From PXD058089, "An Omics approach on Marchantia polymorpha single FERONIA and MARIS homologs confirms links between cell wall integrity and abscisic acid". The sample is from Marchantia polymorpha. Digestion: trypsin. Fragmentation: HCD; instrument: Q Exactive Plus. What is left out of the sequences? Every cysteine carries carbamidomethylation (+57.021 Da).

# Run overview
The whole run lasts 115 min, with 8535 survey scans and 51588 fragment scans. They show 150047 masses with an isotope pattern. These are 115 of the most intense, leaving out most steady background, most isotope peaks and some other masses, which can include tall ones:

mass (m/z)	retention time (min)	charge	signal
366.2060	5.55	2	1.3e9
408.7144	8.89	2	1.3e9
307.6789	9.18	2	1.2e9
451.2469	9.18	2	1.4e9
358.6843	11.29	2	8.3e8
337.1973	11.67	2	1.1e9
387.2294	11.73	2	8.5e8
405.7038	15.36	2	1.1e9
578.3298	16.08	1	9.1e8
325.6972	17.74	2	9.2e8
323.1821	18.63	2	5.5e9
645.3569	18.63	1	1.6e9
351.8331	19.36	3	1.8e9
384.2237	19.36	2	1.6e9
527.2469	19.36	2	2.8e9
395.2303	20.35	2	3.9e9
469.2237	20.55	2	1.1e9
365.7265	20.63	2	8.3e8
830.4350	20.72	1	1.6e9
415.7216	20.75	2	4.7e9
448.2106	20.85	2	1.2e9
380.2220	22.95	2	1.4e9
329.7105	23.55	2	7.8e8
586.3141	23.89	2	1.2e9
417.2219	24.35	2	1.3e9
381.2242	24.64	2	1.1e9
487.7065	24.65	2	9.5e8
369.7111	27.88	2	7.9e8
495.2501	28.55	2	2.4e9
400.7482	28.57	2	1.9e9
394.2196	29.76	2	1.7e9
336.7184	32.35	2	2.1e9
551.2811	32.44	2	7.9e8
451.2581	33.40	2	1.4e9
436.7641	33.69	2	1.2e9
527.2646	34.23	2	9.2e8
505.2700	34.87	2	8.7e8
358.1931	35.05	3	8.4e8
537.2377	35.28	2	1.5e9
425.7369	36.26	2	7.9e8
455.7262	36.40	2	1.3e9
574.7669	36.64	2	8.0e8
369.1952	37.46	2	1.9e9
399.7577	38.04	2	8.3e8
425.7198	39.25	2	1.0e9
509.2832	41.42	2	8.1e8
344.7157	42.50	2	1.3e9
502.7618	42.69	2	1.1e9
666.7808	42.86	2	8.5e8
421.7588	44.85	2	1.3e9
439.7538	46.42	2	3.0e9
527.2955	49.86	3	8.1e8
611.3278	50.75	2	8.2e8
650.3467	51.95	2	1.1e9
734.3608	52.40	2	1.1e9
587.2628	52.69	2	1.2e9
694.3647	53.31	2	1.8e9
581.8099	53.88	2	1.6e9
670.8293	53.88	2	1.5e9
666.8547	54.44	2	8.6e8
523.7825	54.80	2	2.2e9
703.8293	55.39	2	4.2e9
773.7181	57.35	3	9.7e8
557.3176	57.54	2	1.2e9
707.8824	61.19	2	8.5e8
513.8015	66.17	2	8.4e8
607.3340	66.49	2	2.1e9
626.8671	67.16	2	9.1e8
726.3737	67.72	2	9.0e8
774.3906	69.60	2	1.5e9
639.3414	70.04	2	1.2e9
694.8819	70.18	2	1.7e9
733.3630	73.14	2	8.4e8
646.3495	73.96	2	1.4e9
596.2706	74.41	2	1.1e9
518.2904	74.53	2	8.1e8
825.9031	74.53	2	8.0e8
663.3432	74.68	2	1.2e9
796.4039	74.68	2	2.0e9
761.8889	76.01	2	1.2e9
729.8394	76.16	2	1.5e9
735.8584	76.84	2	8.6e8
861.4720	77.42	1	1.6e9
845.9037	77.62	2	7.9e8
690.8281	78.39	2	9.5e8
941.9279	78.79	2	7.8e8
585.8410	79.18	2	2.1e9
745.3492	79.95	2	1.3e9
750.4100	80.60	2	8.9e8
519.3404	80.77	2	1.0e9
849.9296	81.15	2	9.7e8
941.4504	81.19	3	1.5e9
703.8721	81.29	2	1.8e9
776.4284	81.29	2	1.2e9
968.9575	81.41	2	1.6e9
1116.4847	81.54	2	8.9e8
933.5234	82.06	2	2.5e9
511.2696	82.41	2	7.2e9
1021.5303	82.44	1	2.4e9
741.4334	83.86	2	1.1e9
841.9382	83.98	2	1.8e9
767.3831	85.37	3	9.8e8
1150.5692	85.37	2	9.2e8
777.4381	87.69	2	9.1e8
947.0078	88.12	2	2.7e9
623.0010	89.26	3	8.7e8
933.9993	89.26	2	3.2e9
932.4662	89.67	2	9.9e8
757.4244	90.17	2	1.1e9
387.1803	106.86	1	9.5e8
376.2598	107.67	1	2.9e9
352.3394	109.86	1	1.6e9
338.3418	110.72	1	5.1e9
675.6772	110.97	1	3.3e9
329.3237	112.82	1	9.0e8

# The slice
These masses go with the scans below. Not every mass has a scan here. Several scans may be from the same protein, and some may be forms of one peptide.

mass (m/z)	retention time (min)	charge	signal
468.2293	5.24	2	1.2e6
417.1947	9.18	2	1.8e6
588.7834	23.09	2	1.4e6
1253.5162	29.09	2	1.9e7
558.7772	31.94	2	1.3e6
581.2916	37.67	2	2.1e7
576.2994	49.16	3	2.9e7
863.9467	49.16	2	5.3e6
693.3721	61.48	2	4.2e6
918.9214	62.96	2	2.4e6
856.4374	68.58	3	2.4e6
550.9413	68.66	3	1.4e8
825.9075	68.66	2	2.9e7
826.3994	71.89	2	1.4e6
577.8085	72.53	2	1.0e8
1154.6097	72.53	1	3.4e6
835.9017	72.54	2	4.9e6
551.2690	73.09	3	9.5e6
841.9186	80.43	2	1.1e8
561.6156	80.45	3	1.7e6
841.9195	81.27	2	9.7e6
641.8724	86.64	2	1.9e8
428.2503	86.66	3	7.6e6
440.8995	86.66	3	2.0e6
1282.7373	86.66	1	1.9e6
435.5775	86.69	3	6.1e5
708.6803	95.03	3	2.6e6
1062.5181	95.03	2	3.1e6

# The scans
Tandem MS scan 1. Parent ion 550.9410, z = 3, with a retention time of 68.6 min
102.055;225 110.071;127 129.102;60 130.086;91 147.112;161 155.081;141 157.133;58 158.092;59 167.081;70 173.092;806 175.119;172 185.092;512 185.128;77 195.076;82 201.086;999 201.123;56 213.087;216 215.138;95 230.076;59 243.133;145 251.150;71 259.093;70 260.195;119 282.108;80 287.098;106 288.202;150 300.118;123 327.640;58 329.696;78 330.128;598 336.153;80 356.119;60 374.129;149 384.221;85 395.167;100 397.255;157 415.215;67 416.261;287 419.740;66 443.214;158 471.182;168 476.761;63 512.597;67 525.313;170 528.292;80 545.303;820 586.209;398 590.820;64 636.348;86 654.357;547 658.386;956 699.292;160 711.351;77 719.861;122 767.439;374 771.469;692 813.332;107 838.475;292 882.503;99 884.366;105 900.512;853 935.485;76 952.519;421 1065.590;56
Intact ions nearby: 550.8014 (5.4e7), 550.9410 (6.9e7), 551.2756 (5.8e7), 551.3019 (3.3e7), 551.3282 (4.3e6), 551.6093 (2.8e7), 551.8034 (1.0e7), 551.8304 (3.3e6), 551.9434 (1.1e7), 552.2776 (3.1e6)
Explained peaks:
147.112 → y1 +K
260.195 → y2 +I
397.255 → y3 +H
525.313 → y4 +Q
654.357 → y5 +E
767.439 → y6 +L
384.221 → y6^2
838.475 → y7 +A
419.740 → y7^2
952.519 → y8 +N
476.761 → y8^2
1065.590 → y9 +I
590.820 → y10^2 +D
719.861 → y13^2 +SGN
512.597 → y14^3 +P
213.087 → b2 +DP
300.118 → b3 +S
471.182 → b5 +GN
586.209 → b6 +D
699.292 → b7 +I
813.332 → b8 +N
884.366 → b9 +A
129.102 → y1-18
130.086 → y1-17
636.348 → y5-18
935.485 → y8-17
711.351 → y13-17^2
195.076 → b2-18
282.108 → b3-18
185.092 → a2
287.098 → int(GND)
374.129 → int(SGND)
395.167 → int(EQH)
102.055 → imm(E)
110.071 → imm(H)
Match: DPSGNDINALEQHIK - 0.90 or PDSGNDINALEQHIK - 0.05
These differ by one swap of neighbours.
Probably co-isolated: AEELLEQLR/2 at m/z 550.80, with y1 175.119, b2 201.086, y2 288.202, b3 330.128, y3 416.261, b4 443.214, y4 545.303, y5 658.386, y6 771.469, y7 900.512

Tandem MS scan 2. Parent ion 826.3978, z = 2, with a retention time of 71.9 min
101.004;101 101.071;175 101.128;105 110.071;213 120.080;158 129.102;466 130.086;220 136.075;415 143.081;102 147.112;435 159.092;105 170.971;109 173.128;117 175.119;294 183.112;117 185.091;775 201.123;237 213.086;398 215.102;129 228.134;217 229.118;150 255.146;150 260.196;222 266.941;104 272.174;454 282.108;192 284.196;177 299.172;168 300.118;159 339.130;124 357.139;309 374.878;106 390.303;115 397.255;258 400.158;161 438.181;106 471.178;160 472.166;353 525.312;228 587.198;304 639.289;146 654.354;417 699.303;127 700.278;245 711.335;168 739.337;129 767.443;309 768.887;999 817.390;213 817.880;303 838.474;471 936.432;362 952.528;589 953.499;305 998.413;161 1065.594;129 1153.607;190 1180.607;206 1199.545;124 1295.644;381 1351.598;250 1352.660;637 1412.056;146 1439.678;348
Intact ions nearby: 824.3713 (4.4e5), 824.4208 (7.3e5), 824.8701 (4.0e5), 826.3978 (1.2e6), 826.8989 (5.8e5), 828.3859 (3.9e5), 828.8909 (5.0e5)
Against scan 1, the neutral mass is about 0.98 Da heavier. The peaks in common include that scan's y2, y3, y4, y5, y6, y7, y8 and y9. Shifted by that mass: that scan's b5 to 472.166, b6 to 587.198, b7 to 700.278.
Explained peaks:
147.112 → y1 +K
260.196 → y2 +I
397.255 → y3 +H
525.312 → y4 +Q
654.354 → y5 +E
767.443 → y6 +L
838.474 → y7 +A
952.528 → y8 +N
1065.594 → y9 +I
1295.644 → y11 +N(deam)D
1352.660 → y12 +G
768.887 → y14^2 +PS
213.086 → b2 +DP
300.118 → b3 +S
357.139 → b4 +G
472.166 → b5 +N(deam)
587.198 → b6 +D
700.278 → b7 +I
129.102 → y1-18
130.086 → y1-17
282.108 → b3-18
339.130 → b4-18
185.091 → a2
817.390 → precursor-18^2
817.880 → precursor-17^2
201.123 → int(DI-28)
228.134 → int(IN)
229.118 → int(DI)
299.172 → int(INA)
101.071 → imm(Q)
110.071 → imm(H)
Match: DPSGN(deam)DINALEQHIK - 0.98

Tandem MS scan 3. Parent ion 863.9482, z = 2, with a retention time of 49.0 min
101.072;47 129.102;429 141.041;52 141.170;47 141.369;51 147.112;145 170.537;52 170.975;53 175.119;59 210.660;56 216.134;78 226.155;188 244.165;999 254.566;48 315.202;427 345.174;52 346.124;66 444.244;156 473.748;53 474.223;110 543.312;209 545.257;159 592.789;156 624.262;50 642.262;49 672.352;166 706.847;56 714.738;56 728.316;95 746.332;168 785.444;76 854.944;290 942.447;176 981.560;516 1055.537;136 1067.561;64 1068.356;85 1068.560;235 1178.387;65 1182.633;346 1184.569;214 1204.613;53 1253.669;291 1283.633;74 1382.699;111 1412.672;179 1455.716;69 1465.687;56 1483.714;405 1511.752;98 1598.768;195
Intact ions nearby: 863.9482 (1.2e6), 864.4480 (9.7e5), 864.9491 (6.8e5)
Explained peaks:
147.112 → y1 +K
244.165 → y2 +P
315.202 → y3 +A
444.244 → y4 +E
543.312 → y5 +V
672.352 → y6 +E
785.444 → y7 +I
981.560 → y9 +PV
1182.633 → y11 +NS
1253.669 → y12 +A
1382.699 → y13 +E
1511.752 → y14 +E
1598.768 → y15 +S
216.134 → b2 +KS
345.174 → b3 +E
474.223 → b4 +E
545.257 → b5 +A
746.332 → b7 +NS
942.447 → b9 +PV
1055.537 → b10 +I
1184.569 → b11 +E
592.789 → b11^2
1283.633 → b12 +V
1412.672 → b13 +E
706.847 → b13^2
1483.714 → b14 +A
129.102 → y1-18
226.155 → y2-18
642.262 → b6-17
728.316 → b7-18
854.944 → precursor-18^2
346.124 → int(SEE)
Match: KSEEANSPVIEVEAPK - 0.99

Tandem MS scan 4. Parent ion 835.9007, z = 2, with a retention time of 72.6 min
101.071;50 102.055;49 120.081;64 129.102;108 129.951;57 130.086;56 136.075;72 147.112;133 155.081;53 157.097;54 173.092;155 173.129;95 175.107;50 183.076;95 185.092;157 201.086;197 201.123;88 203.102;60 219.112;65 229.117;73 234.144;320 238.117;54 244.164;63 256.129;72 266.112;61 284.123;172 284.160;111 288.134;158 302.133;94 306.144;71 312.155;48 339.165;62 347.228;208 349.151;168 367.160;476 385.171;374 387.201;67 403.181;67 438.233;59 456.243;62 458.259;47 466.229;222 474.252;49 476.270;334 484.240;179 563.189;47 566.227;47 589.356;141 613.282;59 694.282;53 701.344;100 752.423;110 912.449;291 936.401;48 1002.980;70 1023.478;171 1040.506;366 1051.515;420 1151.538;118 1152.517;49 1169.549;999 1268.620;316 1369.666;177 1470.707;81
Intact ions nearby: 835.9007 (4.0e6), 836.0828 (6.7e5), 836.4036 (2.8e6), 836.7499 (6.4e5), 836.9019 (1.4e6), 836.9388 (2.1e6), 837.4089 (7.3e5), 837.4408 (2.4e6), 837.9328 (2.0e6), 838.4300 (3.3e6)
Explained peaks:
147.112 → y1 +K
234.144 → y2 +S
347.228 → y3 +L
476.270 → y4 +E
589.356 → y5 +I
752.423 → y6 +Y
912.449 → y7 +C
1040.506 → y8 +Q
1169.549 → y9 +E
1268.620 → y10 +V
1369.666 → y11 +T
1470.707 → y12 +T
201.086 → b2 +EA
302.133 → b3 +T
403.181 → b4 +T
129.102 → y1-18
130.086 → y1-17
458.259 → y4-18
1023.478 → y8-17
1151.538 → y9-18
1152.517 → y9-17
183.076 → b2-18
284.123 → b3-18
385.171 → b4-18
484.240 → b5-18
613.282 → b6-18
102.055 → a1
173.092 → a2
173.129 → int(TV-28)
175.107 → int(TT-28)
185.092 → int(TT-18)
201.123 → int(TV)
203.102 → int(TT)
229.117 → int(VE)
566.227 → int(CYIE)
101.071 → imm(Q)
136.075 → imm(Y)
Match: EATTVEQCYIELSK - 0.99

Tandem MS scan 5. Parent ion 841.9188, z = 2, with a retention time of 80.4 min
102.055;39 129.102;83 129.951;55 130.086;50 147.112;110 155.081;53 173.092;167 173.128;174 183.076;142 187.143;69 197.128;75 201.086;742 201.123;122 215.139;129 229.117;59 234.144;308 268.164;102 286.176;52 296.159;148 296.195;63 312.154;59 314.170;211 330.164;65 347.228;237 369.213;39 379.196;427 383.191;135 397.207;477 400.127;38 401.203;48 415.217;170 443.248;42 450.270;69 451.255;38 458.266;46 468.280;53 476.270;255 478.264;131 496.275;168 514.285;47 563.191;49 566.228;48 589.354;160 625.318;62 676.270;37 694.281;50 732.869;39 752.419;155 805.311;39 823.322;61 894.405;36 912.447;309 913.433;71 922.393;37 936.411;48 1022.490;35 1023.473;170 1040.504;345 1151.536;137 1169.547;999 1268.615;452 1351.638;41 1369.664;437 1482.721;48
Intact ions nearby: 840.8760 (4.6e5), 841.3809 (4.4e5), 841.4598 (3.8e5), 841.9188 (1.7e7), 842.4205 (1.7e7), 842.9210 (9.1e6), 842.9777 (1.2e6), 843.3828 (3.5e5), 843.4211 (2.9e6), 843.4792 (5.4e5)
Explained peaks:
147.112 → y1 +K
234.144 → y2 +S
347.228 → y3 +L
476.270 → y4 +E
589.354 → y5 +L
752.419 → y6 +Y
912.447 → y7 +C
1040.504 → y8 +Q
1169.547 → y9 +E
1268.615 → y10 +V
1369.664 → y11 +T
201.086 → b2 +EA
314.170 → b3 +L
415.217 → b4 +T
514.285 → b5 +V
129.102 → y1-18
130.086 → y1-17
1022.490 → y8-18
1023.473 → y8-17
1151.536 → y9-18
732.869 → y12-18^2
183.076 → b2-18
296.159 → b3-18
397.207 → b4-18
496.275 → b5-18
625.318 → b6-18
102.055 → a1
173.092 → a2
286.176 → a3
173.128 → int(TV-28)
187.143 → int(LT-28)
197.128 → int(LT-18)
201.123 → int(TV)
215.139 → int(LT)
229.117 → int(VE)
312.154 → int(TVE-18)
330.164 → int(TVE)
443.248 → int(LTVE)
566.228 → int(CYLE)
Match: EALTVEQCYLELSK - 0.99

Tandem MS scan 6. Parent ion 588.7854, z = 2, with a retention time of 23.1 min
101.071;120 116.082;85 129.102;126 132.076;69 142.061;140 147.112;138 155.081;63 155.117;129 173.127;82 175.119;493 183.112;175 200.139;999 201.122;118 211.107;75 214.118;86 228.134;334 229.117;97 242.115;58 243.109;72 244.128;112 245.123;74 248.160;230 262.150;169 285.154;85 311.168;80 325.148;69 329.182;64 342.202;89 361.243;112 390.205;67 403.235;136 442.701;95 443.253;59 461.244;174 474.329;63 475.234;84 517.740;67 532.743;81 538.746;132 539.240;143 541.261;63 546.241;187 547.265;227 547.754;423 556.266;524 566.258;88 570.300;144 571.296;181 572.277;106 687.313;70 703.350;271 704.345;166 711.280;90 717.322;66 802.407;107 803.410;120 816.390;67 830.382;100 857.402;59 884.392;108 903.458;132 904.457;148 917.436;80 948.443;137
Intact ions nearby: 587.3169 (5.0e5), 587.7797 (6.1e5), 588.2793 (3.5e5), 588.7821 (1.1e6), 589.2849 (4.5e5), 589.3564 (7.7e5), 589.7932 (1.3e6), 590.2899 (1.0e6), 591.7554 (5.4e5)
Explained peaks: nothing assigned
Match: no reliable match

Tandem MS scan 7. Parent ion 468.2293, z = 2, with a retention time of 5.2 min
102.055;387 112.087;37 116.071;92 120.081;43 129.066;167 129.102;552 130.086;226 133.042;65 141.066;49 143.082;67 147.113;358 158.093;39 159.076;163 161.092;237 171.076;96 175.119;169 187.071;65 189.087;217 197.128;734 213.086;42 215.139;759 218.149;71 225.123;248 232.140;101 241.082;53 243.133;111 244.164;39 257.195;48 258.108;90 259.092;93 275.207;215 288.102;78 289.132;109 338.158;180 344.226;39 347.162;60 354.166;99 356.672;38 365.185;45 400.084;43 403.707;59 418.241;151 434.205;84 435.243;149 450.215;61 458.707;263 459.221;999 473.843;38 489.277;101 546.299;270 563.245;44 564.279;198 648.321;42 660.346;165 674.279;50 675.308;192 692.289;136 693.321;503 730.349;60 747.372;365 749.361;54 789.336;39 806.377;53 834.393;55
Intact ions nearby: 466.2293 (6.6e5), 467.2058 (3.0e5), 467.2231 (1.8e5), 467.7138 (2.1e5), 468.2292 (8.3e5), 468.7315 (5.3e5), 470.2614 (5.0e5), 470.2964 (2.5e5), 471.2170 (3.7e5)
Explained peaks:
175.119 → y1 +R
232.140 → y2 +G
418.241 → y4 +SV
489.277 → y5 +A
546.299 → y6 +G
660.346 → y7 +N
747.372 → y8 +S
189.087 → b2 +TS
158.093 → y1-17
730.349 → y8-17
365.185 → y8-18^2
171.076 → b2-18
258.108 → b3-18
161.092 → a2
459.221 → precursor-18^2
112.087 → imm(R-17)
Match: TSSNGASVGR - 0.99

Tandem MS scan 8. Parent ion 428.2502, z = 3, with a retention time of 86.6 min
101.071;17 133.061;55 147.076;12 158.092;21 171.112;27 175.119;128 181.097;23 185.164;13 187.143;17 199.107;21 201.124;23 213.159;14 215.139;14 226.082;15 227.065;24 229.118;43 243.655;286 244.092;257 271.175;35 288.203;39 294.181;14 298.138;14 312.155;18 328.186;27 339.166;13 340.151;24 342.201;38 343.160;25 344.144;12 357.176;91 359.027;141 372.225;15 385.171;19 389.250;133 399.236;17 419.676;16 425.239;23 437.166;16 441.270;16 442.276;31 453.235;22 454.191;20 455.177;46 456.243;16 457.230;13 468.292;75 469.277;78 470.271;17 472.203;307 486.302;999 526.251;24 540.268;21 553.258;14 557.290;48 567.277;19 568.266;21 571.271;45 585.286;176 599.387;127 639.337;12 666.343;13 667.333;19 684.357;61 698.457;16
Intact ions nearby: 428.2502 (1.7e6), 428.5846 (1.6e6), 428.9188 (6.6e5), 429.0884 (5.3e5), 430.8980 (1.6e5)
Explained peaks:
175.119 → y1 +R
288.203 → y2 +I
389.250 → y3 +T
486.302 → y4 +P
243.655 → y4^2
599.387 → y5 +I
698.457 → y6 +V
244.092 → b2 +DQ
357.176 → b3 +L
472.203 → b4 +D
585.286 → b5 +I
684.357 → b6 +V
158.092 → y1-17
271.175 → y2-17
372.225 → y3-17
468.292 → y4-18
469.277 → y4-17
226.082 → b2-18
227.065 → b2-17
339.166 → b3-18
340.151 → b3-17
454.191 → b4-18
455.177 → b4-17
567.277 → b5-18
568.266 → b5-17
666.343 → b6-18
667.333 → b6-17
557.290 → a5
171.112 → int(PT-28)
181.097 → int(PT-18)
185.164 → int(IV-28)
187.143 → int(TI-28)
199.107 → int(PT)
201.124 → int(LD-28)
213.159 → int(IV)
215.139 → int(TI)
229.118 → int(LD)
328.186 → int(DIV)
342.201 → int(LDI)
441.270 → int(LDIV)
101.071 → imm(Q)
Match: DQLDIVIPTIR - 0.98

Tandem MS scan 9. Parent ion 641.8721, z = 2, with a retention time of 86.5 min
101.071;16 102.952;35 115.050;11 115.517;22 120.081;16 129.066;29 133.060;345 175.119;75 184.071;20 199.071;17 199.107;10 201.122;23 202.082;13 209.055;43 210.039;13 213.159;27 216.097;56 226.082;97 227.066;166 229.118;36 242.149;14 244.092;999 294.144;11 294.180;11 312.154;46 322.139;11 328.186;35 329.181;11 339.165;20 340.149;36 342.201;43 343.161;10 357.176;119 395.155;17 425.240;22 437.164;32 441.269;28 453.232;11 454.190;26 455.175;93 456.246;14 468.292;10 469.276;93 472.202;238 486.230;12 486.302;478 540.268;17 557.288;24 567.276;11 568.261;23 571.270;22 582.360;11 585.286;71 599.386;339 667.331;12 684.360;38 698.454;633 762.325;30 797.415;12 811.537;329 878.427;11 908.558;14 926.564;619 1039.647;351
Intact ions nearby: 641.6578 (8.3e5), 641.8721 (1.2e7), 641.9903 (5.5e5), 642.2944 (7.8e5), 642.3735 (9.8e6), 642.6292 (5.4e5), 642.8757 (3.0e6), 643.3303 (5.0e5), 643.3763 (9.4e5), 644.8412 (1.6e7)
Same neutral mass as scan 8, at another charge and at about the same time. The peaks in common include that scan's b3, b4, b5, b6, y1, y4, y5 and y6.
Explained peaks:
175.119 → y1 +R
486.302 → y4 +PTI
599.386 → y5 +I
698.454 → y6 +V
811.537 → y7 +I
926.564 → y8 +D
1039.647 → y9 +L
244.092 → b2 +DQ
357.176 → b3 +L
472.202 → b4 +D
585.286 → b5 +I
684.360 → b6 +V
468.292 → y4-18
469.276 → y4-17
582.360 → y5-17
908.558 → y8-18
226.082 → b2-18
227.066 → b2-17
339.165 → b3-18
340.149 → b3-17
454.190 → b4-18
455.175 → b4-17
567.276 → b5-18
568.261 → b5-17
667.331 → b6-17
216.097 → a2
329.181 → a3
557.288 → a5
199.107 → int(PT)
201.122 → int(LD-28)
213.159 → int(IV)
229.118 → int(LD)
242.149 → int(QL)
328.186 → int(DIV)
342.201 → int(LDI)
441.269 → int(LDIV)
101.071 → imm(Q)
Match: DQLDIVIPTIR - 0.99

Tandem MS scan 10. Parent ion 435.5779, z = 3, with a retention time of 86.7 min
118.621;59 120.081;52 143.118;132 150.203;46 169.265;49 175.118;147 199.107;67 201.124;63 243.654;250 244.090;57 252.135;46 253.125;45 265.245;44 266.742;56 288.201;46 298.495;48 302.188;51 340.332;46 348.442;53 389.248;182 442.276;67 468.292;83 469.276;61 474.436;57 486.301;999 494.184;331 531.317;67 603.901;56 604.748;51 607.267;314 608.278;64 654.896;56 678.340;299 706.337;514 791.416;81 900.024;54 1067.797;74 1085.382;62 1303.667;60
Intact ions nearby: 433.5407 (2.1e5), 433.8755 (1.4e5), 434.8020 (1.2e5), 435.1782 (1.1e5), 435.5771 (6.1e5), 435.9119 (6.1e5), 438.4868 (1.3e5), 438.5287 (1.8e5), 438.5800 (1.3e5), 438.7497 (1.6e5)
Against scan 9, this peptide measures about 21.98 Da heavier. Shared peaks include that scan's b2, y1 and y4. Shifted by that mass: that scan's b4 to 494.184, b5 to 607.267, b6 to 706.337.
Explained peaks:
175.118 → y1 +R
288.201 → y2 +I
389.248 → y3 +T
486.301 → y4 +P
243.654 → y4^2
531.317 → y9^2
244.090 → b2 +DQ
494.184 → b4 +LD(na)
607.267 → b5 +I
706.337 → b6 +V
468.292 → y4-18
469.276 → y4-17
678.340 → a6
199.107 → int(PT)
Match: DQLDIVIPTIR with a sodium ion in place of a proton (+21.982 Da); the site is not settled - 0.90

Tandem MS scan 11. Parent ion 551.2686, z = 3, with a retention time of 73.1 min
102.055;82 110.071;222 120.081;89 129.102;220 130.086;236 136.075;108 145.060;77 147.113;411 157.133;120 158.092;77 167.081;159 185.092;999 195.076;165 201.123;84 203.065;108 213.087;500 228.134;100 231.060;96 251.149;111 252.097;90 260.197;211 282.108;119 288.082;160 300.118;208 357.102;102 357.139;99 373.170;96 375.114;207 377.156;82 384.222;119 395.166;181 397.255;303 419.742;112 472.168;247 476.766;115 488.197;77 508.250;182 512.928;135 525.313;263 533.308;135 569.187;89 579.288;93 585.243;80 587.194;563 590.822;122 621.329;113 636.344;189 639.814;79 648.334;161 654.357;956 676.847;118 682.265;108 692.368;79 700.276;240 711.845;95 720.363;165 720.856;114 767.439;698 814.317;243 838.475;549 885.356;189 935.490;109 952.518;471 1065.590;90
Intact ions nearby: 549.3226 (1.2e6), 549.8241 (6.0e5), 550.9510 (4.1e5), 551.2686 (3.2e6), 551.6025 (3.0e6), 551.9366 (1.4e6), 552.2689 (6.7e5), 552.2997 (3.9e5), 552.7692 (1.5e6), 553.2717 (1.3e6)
Same neutral mass as scan 2, in a different charge state. Recurring here: that scan's y1, y2, y3, y4, y5, y6, y7 and y8.
Explained peaks:
147.113 → y1 +K
260.197 → y2 +I
397.255 → y3 +H
525.313 → y4 +Q
654.357 → y5 +E
767.439 → y6 +L
384.222 → y6^2
838.475 → y7 +A
419.742 → y7^2
952.518 → y8 +N
476.766 → y8^2
533.308 → y9^2 +I
590.822 → y10^2 +D
648.334 → y11^2 +N(deam)
676.847 → y12^2 +G
720.363 → y13^2 +S
512.928 → y14^3 +P
213.087 → b2 +DP
300.118 → b3 +S
357.139 → b4 +G
472.168 → b5 +N(deam)
587.194 → b6 +D
700.276 → b7 +I
814.317 → b8 +N
885.356 → b9 +A
129.102 → y1-18
130.086 → y1-17
636.344 → y5-18
935.490 → y8-17
639.814 → y11-17^2
711.845 → y13-17^2
195.076 → b2-18
282.108 → b3-18
569.187 → b6-18
682.265 → b7-18
185.092 → a2
145.060 → int(SG)
203.065 → int(N(deam)D-28)
228.134 → int(IN)
231.060 → int(N(deam)D)
251.149 → int(HI)
288.082 → int(GN(deam)D)
375.114 → int(SGN(deam)D)
377.156 → int(EQH-18)
395.166 → int(EQH)
508.250 → int(LEQH)
102.055 → imm(E)
110.071 → imm(H)
Match: DPSGN(deam)DINALEQHIK - 0.50 or PDSGN(deam)DINALEQHIK - 0.45
These differ by one swap of neighbours.

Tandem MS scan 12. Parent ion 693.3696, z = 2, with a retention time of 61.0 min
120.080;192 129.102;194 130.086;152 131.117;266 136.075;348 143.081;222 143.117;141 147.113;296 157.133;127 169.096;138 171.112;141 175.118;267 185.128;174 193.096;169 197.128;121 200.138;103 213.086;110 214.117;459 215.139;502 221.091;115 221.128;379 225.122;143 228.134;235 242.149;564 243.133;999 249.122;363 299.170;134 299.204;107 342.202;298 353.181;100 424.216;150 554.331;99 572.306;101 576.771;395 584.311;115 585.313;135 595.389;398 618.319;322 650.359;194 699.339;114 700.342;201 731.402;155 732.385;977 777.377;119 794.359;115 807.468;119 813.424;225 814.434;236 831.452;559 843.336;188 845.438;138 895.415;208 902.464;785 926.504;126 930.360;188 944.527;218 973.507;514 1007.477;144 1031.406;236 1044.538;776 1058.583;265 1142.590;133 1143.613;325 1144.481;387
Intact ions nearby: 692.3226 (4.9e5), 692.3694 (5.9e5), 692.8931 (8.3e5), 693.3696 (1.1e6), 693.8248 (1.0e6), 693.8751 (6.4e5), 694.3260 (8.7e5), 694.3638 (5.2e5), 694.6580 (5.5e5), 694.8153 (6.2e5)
Explained peaks:
175.118 → y1 +R
618.319 → y6
731.402 → y7 +I
845.438 → y8 +N
902.464 → y9 +G
973.507 → y10 +A
1044.538 → y11 +A
1143.613 → y12 +V
572.306 → y12^2
243.133 → b2 +LE
342.202 → b3 +V
225.122 → b2-18
215.139 → a2
242.149 → int(VAA)
299.170 → int(VAAG)
Match: LEVAAGNITEAAAR - 0.99
Probably co-isolated: AAALNIVPTSTGAAK/2 at m/z 692.89, with b2 143.081, y1 147.113, b3 214.117, b6 554.331, y8 732.385, y9 831.452, y11 1058.583

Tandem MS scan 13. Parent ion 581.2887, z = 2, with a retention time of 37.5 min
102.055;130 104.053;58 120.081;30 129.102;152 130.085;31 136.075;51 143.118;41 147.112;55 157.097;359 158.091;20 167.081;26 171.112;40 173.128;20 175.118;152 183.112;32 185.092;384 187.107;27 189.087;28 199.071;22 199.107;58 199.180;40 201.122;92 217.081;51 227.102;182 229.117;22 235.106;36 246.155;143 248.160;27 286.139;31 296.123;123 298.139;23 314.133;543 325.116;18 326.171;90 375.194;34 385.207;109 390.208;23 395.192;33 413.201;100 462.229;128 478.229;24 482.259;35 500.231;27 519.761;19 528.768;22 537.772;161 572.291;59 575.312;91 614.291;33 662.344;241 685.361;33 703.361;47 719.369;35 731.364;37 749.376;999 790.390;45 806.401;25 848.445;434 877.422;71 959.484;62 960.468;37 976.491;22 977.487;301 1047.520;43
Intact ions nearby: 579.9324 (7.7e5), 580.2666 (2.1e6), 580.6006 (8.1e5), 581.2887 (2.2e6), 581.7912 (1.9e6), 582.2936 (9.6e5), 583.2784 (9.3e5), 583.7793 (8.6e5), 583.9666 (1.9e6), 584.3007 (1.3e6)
Explained peaks:
175.118 → y1 +R
246.155 → y2 +A
375.194 → y3 +E
462.229 → y4 +S
575.312 → y5 +L
662.344 → y6 +S
749.376 → y7 +S
848.445 → y8 +V
977.487 → y9 +E
537.772 → y10^2 +P
185.092 → b2 +SP
314.133 → b3 +E
413.201 → b4 +V
500.231 → b5 +S
158.091 → y1-17
731.364 → y7-18
959.484 → y9-18
960.468 → y9-17
528.768 → y10-18^2
167.081 → b2-18
296.123 → b3-18
395.192 → b4-18
157.097 → a2
286.139 → a3
385.207 → a4
173.128 → int(SL-28)
183.112 → int(SL-18)
187.107 → int(VS)
189.087 → int(SE-28)
199.071 → int(SE-18)
199.107 → int(PE-28)
201.122 → int(SL)
217.081 → int(SE)
227.102 → int(PE)
229.117 → int(EV)
326.171 → int(PEV)
102.055 → imm(E)
Match: SPEVSSLSEAR - 0.99

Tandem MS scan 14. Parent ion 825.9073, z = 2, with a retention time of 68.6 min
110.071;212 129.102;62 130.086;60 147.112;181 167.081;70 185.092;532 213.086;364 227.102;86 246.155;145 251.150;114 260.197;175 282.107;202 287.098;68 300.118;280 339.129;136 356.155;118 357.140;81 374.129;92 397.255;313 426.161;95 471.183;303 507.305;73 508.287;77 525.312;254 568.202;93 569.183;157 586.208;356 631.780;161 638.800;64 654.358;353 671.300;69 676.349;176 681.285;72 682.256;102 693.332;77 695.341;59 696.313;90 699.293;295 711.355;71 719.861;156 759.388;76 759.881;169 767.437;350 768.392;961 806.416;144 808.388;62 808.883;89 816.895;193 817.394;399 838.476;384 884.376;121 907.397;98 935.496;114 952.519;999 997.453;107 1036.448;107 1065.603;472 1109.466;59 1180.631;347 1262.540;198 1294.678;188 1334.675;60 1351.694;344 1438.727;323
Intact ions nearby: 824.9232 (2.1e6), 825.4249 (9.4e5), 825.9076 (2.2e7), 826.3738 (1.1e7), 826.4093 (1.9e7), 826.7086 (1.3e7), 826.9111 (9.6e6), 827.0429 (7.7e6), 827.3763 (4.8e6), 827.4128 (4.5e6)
Same neutral mass as scan 1, at another charge and at about the same time. The peaks in common include scan 1's y3, y4, y5, y6, y7, y8, y9 and y13^2.
Explained peaks:
147.112 → y1 +K
260.197 → y2 +I
397.255 → y3 +H
525.312 → y4 +Q
654.358 → y5 +E
767.437 → y6 +L
838.476 → y7 +A
952.519 → y8 +N
1065.603 → y9 +I
1180.631 → y10 +D
1294.678 → y11 +N
1351.694 → y12 +G
676.349 → y12^2
1438.727 → y13 +S
719.861 → y13^2
768.392 → y14^2 +P
213.086 → b2 +DP
300.118 → b3 +S
357.140 → b4 +G
471.183 → b5 +N
586.208 → b6 +D
699.293 → b7 +I
884.376 → b9 +NA
997.453 → b10 +L
696.313 → b13^2 +EQH
129.102 → y1-18
130.086 → y1-17
507.305 → y4-18
508.287 → y4-17
935.496 → y8-17
1334.675 → y12-17
711.355 → y13-17^2
759.388 → y14-18^2
759.881 → y14-17^2
282.107 → b3-18
339.129 → b4-18
568.202 → b6-18
569.183 → b6-17
681.285 → b7-18
1109.466 → b11-17
185.092 → a2
671.300 → a7
816.895 → precursor-18^2
817.394 → precursor-17^2
251.150 → int(HI)
287.098 → int(GND)
356.155 → int(PSGN)
374.129 → int(SGND)
110.071 → imm(H)
Match: DPSGNDINALEQHIK - 0.99

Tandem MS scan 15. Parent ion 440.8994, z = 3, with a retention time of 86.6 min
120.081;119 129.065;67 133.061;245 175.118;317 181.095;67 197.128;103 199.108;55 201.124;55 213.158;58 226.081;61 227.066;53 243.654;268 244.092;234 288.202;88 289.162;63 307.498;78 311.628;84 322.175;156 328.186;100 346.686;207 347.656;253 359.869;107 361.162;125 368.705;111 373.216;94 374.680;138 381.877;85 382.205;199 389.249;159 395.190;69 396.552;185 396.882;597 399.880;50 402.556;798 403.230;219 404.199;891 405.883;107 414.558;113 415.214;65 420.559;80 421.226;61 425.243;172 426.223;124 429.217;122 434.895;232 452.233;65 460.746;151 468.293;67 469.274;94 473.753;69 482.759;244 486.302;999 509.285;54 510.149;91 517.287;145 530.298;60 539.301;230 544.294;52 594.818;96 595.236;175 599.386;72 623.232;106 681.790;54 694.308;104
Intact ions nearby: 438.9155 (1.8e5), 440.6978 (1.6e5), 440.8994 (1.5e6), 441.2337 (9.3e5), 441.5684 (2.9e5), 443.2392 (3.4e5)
Compared with scan 9, the neutral mass is about 37.95 Da heavier. The peaks in common include scan 9's b2, y1, y4 and y5. Shifted by that mass: that scan's b4 to 510.149, b5 to 623.232.
Explained peaks:
175.118 → y1 +R
288.202 → y2 +I
389.249 → y3 +T
486.302 → y4 +P
243.654 → y4^2
599.386 → y5 +I
482.759 → y8^2 +D(ca)IV
322.175 → y8^3
539.301 → y9^2 +L
359.869 → y9^3
402.556 → y10^3 +Q
244.092 → b2 +DQ
510.149 → b4 +LD(ca)
623.232 → b5 +I
468.293 → y4-18
469.274 → y4-17
473.753 → y8-18^2
530.298 → y9-18^2
594.818 → y10-17^2
226.081 → b2-18
227.066 → b2-17
595.236 → a5
434.895 → precursor-18^3
Match: DQLDIVIPTIR with a calcium ion in place of two protons (+37.947 Da) (unlocalised) - 0.90

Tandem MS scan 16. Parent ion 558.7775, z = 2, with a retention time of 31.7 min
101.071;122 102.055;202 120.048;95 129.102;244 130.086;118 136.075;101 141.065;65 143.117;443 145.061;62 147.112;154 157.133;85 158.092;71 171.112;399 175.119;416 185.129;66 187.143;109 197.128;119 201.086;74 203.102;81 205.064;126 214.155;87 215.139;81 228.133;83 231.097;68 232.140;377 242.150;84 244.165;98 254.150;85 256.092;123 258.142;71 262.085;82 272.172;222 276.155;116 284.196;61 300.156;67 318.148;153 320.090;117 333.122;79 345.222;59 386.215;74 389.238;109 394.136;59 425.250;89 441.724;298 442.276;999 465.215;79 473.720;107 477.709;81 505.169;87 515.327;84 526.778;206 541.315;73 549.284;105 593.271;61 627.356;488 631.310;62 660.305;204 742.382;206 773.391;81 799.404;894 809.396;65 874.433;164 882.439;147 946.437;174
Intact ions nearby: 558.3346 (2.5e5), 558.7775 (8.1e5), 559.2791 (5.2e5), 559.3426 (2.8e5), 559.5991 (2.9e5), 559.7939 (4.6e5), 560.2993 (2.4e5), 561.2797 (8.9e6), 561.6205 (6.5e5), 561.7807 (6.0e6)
Explained peaks:
175.119 → y1 +R
232.140 → y2 +G
345.222 → y3 +I
442.276 → y4 +P
627.356 → y6 +GQ
742.382 → y7 +D
799.404 → y8 +G
946.437 → y9 +M(ox)
473.720 → y9^2
171.112 → b2 +GL
318.148 → b3 +M(ox)
158.092 → y1-17
425.250 → y4-17
882.439 → y9-64
441.724 → y9-64^2
254.150 → b3-64
143.117 → a2
526.778 → precursor-64^2
205.064 → int(M(ox)G)
320.090 → int(M(ox)GD)
101.071 → imm(Q)
Match: GLM(ox)GDGQPIGR - 0.99

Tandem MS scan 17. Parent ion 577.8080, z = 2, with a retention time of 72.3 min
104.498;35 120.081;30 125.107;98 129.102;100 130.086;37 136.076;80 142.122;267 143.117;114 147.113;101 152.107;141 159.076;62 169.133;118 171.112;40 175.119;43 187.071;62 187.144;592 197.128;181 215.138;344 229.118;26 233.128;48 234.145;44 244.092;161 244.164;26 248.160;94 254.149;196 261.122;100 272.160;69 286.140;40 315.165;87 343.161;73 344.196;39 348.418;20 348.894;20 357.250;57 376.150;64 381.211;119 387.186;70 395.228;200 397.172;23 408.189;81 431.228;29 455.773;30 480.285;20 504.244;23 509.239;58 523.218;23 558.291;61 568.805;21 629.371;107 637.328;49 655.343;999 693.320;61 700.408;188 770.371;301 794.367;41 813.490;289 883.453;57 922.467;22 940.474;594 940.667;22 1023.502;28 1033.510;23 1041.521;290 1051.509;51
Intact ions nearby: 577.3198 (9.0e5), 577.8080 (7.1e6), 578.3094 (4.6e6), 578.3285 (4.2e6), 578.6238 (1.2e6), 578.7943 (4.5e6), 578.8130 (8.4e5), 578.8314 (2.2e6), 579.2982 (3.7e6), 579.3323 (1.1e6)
Explained peaks:
147.113 → y1 +K
248.160 → y2 +T
395.228 → y3 +F
558.291 → y4 +Y
655.343 → y5 +P
770.371 → y6 +D
883.453 → y7 +I
940.474 → y8 +G
1041.521 → y9 +T
215.138 → b2 +LT
272.160 → b3 +G
129.102 → y1-18
130.086 → y1-17
637.328 → y5-18
922.467 → y8-18
1023.502 → y9-18
197.128 → b2-18
254.149 → b3-18
187.144 → a2
244.164 → a3
568.805 → precursor-18^2
143.117 → int(GI-28)
159.076 → int(TG)
171.112 → int(GI)
229.118 → int(ID)
233.128 → int(PY-28)
261.122 → int(PY)
286.140 → int(GID)
376.150 → int(DPY)
387.186 → int(TGID)
408.189 → int(PYF)
509.239 → int(PYFT)
523.218 → int(DPYF)
120.081 → imm(F)
136.076 → imm(Y)
Match: LTGIDPYFTK - 0.99
Probably co-isolated: DAGVIAGLNVAR/2 at m/z 578.33, with y1 175.119, b2 187.071, b3 244.092, b4 343.161, y6 629.371, y7 700.408, y8 813.490

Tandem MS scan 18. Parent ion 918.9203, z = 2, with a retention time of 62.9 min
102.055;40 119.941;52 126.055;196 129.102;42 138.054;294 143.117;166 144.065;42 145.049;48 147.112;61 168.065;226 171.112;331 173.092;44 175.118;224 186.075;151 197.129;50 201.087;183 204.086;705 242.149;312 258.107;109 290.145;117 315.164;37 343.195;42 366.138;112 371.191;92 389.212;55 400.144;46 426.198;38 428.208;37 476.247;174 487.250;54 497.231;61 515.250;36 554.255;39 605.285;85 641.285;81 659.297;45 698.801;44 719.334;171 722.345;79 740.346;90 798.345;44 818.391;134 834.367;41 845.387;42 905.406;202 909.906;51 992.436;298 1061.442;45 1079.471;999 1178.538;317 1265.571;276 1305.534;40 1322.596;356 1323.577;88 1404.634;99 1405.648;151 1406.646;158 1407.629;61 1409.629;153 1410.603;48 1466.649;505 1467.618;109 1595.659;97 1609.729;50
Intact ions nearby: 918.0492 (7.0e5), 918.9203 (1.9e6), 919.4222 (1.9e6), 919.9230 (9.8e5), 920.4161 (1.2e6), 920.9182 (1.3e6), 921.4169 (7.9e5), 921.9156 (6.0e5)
Explained peaks:
175.118 → y1 +R
290.145 → y2 +D
389.212 → y3 +V
476.247 → y4 +S
605.285 → y5 +E
719.334 → y6 +N
905.406 → y7 +W
992.436 → y8 +S
1079.471 → y9 +S
1178.538 → y10 +V
1265.571 → y11 +S
1322.596 → y12 +G
1409.629 → y13 +S
1466.649 → y14 +G
798.345 → y15^2 +E
171.112 → b2 +GL
242.149 → b3 +A
371.191 → b4 +E
428.208 → b5 +G
515.250 → b6 +S
659.297 → b8 +GS
845.387 → b10 +VS
497.231 → b6-18
554.255 → b7-18
641.285 → b8-18
740.346 → b9-18
143.117 → a2
343.195 → a4
487.250 → a6
909.906 → precursor-18^2
173.092 → int(AE-28)
201.087 → int(AE)
258.107 → int(AEG)
102.055 → imm(E)
Match: GLAEGSGSVSSWNESVDR - 0.99

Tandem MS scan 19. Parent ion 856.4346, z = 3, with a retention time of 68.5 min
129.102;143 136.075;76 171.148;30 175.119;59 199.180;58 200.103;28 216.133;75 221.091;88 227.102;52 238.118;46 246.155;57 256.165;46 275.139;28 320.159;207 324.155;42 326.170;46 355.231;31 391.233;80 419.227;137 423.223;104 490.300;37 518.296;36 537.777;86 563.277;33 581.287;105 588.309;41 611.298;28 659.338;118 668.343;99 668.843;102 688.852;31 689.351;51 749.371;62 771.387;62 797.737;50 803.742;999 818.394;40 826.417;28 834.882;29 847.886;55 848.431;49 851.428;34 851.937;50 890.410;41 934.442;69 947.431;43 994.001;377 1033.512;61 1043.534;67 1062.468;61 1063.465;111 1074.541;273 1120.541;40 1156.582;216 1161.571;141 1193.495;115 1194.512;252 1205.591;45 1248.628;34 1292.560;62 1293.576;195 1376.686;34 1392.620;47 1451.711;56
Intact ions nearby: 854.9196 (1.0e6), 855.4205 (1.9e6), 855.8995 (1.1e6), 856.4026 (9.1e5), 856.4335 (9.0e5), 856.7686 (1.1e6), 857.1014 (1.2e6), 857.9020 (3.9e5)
Against scan 13, this peptide measures about 1405.72 Da heavier. Shared peaks include that scan's y1, y2, y7 and y10^2.
Explained peaks:
175.119 → y1 +R
246.155 → y2 +A
749.371 → y7
1074.541 → y10 +PEV
537.777 → y10^2
1161.571 → y11 +S
1376.686 → y13 +SK
688.852 → y13^2
851.428 → y16^2 +PEV
994.001 → y19^2 +PTS
1043.534 → y20^2 +V
1156.582 → y22^2 +PE
771.387 → y22^3
803.742 → y23^3 +P
1248.628 → y24^2 +S
581.287 → b6
238.118 → b3-18
563.277 → b6-18
324.155 → int(PPE)
326.170 → int(PEV)
423.223 → int(PPEV)
611.298 → int(PEVPTS)
851.937 → y16^2+i
Match: ASPPEVPTSPEVSKSPEVSSLSEAR - 0.99

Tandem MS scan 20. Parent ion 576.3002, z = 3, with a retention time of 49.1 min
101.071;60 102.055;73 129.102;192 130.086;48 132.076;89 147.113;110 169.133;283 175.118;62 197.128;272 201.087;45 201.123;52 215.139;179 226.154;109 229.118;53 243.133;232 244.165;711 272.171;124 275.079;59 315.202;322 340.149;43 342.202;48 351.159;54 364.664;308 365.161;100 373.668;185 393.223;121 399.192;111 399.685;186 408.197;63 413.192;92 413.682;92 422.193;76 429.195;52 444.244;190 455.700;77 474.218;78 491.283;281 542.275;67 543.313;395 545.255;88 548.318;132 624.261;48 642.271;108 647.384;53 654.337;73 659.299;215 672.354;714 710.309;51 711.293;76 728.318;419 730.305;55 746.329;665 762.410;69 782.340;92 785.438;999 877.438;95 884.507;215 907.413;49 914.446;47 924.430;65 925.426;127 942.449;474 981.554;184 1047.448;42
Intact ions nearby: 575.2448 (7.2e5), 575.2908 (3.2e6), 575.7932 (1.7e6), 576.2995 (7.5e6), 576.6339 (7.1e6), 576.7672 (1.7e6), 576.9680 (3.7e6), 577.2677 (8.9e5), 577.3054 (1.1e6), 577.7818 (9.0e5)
The same neutral mass as scan 3, in a different charge state and at about the same time. The peaks in common include that scan's y1, y2, y3, y4, y5, y6, y7 and y9.
Explained peaks:
147.113 → y1 +K
244.165 → y2 +P
315.202 → y3 +A
444.244 → y4 +E
543.313 → y5 +V
672.354 → y6 +E
785.438 → y7 +I
393.223 → y7^2
884.507 → y8 +V
981.554 → y9 +P
491.283 → y9^2
474.218 → b4
545.255 → b5 +A
659.299 → b6 +N
746.329 → b7 +S
373.668 → b7^2
422.193 → b8^2 +P
942.449 → b9 +V
129.102 → y1-18
130.086 → y1-17
226.154 → y2-18
642.271 → b6-17
728.318 → b7-18
364.664 → b7-18^2
413.192 → b8-18^2
413.682 → b8-17^2
925.426 → b9-17
169.133 → int(PV-28)
197.128 → int(PV)
201.087 → int(EA)
201.123 → int(EV-28)
215.139 → int(IE-28)
229.118 → int(EV)
243.133 → int(IE)
342.202 → int(VIE)
429.195 → int(EVEA)
102.055 → imm(E)
Match: KSEEANSPVIEVEAPK - 0.99

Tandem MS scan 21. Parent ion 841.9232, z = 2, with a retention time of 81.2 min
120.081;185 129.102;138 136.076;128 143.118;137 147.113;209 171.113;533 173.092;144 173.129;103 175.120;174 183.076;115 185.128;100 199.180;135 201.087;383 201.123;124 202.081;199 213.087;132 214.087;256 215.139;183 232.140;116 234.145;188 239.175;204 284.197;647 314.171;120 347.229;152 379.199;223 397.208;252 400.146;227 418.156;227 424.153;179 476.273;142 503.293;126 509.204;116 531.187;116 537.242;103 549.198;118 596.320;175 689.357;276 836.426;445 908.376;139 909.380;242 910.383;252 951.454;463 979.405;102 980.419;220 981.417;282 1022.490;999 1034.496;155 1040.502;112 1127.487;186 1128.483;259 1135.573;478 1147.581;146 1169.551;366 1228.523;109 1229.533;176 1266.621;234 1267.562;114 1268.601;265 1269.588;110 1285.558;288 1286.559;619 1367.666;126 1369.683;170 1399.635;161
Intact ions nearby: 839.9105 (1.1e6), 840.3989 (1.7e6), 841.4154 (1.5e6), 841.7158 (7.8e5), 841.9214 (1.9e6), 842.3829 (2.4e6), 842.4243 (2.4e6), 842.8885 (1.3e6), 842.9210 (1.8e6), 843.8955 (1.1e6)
Same precursor as scan 5. Shared peaks include that scan's b2, b3, y1, y2, y3, y4, y8 and y9.
Explained peaks:
147.113 → y1 +K
234.145 → y2 +S
347.229 → y3 +L
476.273 → y4 +E
1040.502 → y8
1169.551 → y9 +E
201.087 → b2 +EA
314.171 → b3 +L
129.102 → y1-18
1022.490 → y8-18
183.076 → b2-18
397.208 → b4-18
173.092 → a2
136.076 → imm(Y)
Match: EALTVEQCYLELSK - 0.99
Probably co-isolated: NSDTMIADFGESAIGR/2 at m/z 842.39, with y1 175.120, b2 202.081, y2 232.140, b4 418.156, y5 503.293, b5 549.198, y7 689.357, y8 836.426, y9 951.454, y11 1135.573, y12 1266.621, y13 1367.666

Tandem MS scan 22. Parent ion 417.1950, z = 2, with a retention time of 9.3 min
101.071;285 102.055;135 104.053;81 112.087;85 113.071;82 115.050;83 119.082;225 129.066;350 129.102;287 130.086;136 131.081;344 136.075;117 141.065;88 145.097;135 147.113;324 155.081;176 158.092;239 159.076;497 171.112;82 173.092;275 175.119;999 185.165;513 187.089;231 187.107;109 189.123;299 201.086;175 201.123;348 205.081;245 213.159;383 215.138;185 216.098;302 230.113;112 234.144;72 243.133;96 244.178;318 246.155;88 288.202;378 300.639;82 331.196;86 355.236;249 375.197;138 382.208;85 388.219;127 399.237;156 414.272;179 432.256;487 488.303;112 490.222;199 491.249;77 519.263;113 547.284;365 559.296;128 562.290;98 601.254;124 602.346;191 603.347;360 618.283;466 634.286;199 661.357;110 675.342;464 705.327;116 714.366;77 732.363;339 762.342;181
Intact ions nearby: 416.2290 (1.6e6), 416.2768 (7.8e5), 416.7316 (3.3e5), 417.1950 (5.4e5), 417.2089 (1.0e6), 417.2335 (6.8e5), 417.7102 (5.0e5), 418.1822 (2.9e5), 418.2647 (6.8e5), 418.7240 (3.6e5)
Explained peaks:
147.113 → y1 +K
234.144 → y2 +S
331.196 → y3 +P
388.219 → y4 +G
519.263 → y5 +M
634.286 → y6 +D
705.327 → y7 +A
762.342 → y8 +G
129.066 → b2 +AG
129.102 → y1-18
130.086 → y1-17
101.071 → a2
104.053 → imm(M)
Match: AGADMGPSK - 0.90

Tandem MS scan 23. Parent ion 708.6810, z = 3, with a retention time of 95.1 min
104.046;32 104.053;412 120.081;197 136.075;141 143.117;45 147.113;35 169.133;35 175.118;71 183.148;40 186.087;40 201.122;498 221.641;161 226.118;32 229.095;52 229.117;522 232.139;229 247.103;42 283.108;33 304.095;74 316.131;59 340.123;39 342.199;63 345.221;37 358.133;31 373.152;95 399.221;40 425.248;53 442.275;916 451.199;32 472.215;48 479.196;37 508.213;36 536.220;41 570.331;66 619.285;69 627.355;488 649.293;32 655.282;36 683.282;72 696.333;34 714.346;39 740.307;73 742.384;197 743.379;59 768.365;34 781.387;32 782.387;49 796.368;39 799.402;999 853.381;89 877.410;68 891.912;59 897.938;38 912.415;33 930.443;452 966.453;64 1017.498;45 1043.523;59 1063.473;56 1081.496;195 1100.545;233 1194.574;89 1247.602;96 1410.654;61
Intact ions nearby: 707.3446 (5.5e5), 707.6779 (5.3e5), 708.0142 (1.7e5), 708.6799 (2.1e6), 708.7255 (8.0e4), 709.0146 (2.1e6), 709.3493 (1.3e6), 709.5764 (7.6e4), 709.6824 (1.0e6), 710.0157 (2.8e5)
Compared with scan 16, this peptide measures about 1007.48 Da heavier. Shared peaks include that scan's y1, y2, y3, y4, y6, y7 and y8.
Explained peaks:
175.118 → y1 +R
232.139 → y2 +G
345.221 → y3 +I
442.275 → y4 +P
221.641 → y4^2
570.331 → y5 +Q
627.355 → y6 +G
742.384 → y7 +D
799.402 → y8 +G
930.443 → y9 +M
1043.523 → y10 +L
1100.545 → y11 +G
1247.602 → y12 +F
891.912 → y17^2
229.117 → b2 +DL
342.199 → b3 +I
399.221 → b4 +G
714.346 → b7 +PAM(ox)
877.410 → b8 +Y
1081.496 → b10 +FG
1194.574 → b11 +L
425.248 → y4-17
781.387 → y8-18
696.333 → b7-18
1017.498 → b10-64
1063.473 → b10-18
201.122 → a2
186.087 → int(GQ)
226.118 → int(QP)
304.095 → int(MGD)
316.131 → int(PAM(ox))
358.133 → int(GDGQ)
373.152 → int(GPAM(ox))
479.196 → int(PAM(ox)Y)
683.282 → int(PAM(ox)YFG)
104.053 → imm(M)
120.081 → imm(F)
136.075 → imm(Y)
Match: DLIGPAM(ox)YFGLMGDGQPIGR - 0.99

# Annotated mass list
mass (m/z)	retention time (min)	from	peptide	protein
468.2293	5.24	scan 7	TSSNGASVGR	AAA+ ATPase domain-containing protein (A0A176W931)
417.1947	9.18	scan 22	AGADMGPSK	UDP-arabinopyranose mutase (A0A176VXV8)
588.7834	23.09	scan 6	unknown	-
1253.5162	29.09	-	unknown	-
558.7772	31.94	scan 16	GLM(ox)GDGQPIGR	UDP-arabinopyranose mutase (A0A176VXV8)
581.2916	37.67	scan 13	SPEVSSLSEAR	Uncharacterized protein (A0A176W8Y7)
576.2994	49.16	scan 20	KSEEANSPVIEVEAPK	Uncharacterized protein (A0A176W8Y7)
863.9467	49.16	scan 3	KSEEANSPVIEVEAPK	Uncharacterized protein (A0A176W8Y7)
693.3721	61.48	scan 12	LEVAAGNITEAAAR	AAA+ ATPase domain-containing protein (A0A176W931)
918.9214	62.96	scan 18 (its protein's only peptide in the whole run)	GLAEGSGSVSSWNESVDR	Uncharacterized protein (A0A176WR81) (rests on one peptide)
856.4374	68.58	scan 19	ASPPEVPTSPEVSKSPEVSSLSEAR	Uncharacterized protein (A0A176W8Y7)
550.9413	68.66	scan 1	DPSGNDINALEQHIK	UDP-arabinopyranose mutase (A0A176VXV8)
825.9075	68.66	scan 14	DPSGNDINALEQHIK	UDP-arabinopyranose mutase (A0A176VXV8)
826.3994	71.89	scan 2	DPSGN(deam)DINALEQHIK	UDP-arabinopyranose mutase (A0A176VXV8)
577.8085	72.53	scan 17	LTGIDPYFTK	a variant or close relative of UDP-arabinopyranose mutase (A0A176VXV8)
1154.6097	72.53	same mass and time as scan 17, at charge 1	LTGIDPYFTK	a variant or close relative of UDP-arabinopyranose mutase (A0A176VXV8)
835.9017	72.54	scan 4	EATTVEQCYIELSK	a variant or close relative of UDP-arabinopyranose mutase (A0A176VXV8)
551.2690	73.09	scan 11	DPSGN(deam)DINALEQHIK (uncertain)	UDP-arabinopyranose mutase (A0A176VXV8), if the peptide is right
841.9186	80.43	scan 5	EALTVEQCYLELSK	UDP-arabinopyranose mutase (A0A176VXV8)
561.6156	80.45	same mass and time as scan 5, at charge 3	EALTVEQCYLELSK	UDP-arabinopyranose mutase (A0A176VXV8)
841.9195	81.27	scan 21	EALTVEQCYLELSK	UDP-arabinopyranose mutase (A0A176VXV8)
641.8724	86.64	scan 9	DQLDIVIPTIR	UDP-arabinopyranose mutase (A0A176VXV8)
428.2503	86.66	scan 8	DQLDIVIPTIR	UDP-arabinopyranose mutase (A0A176VXV8)
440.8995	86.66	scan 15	DQLDIVIPTIR plus a calcium ion in place of two protons (+37.947 Da), site not determined	UDP-arabinopyranose mutase (A0A176VXV8)
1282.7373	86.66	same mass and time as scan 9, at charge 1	DQLDIVIPTIR	UDP-arabinopyranose mutase (A0A176VXV8)
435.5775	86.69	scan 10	DQLDIVIPTIR, carrying a sodium ion in place of a proton (+21.982 Da) at an undetermined site	UDP-arabinopyranose mutase (A0A176VXV8)
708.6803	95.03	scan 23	DLIGPAM(ox)YFGLMGDGQPIGR	UDP-arabinopyranose mutase (A0A176VXV8)
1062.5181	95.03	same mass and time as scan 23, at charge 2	DLIGPAM(ox)YFGLMGDGQPIGR	UDP-arabinopyranose mutase (A0A176VXV8)

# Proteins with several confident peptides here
- Scans 1, 2, 4, 5, 8, 9, 10, 14, 15, 16, 17, 21, 22 and 23: 8 peptides of UDP-arabinopyranose mutase (AXG93_3217s1280, A0A176VXV8) or of its close relatives. Scan 11 may belong here too.
- Scans 3, 13, 19 and 20: 3 peptides of Uncharacterized protein (AXG93_684s1420, A0A176W8Y7). These scans cover residues 102-142 of its 209 residues.
- Scans 7 and 12: 2 peptides of AAA+ ATPase domain-containing protein (AXG93_312s1050, A0A176W931). These scans cover residues 227-236 and 962-975 of its 1040 residues.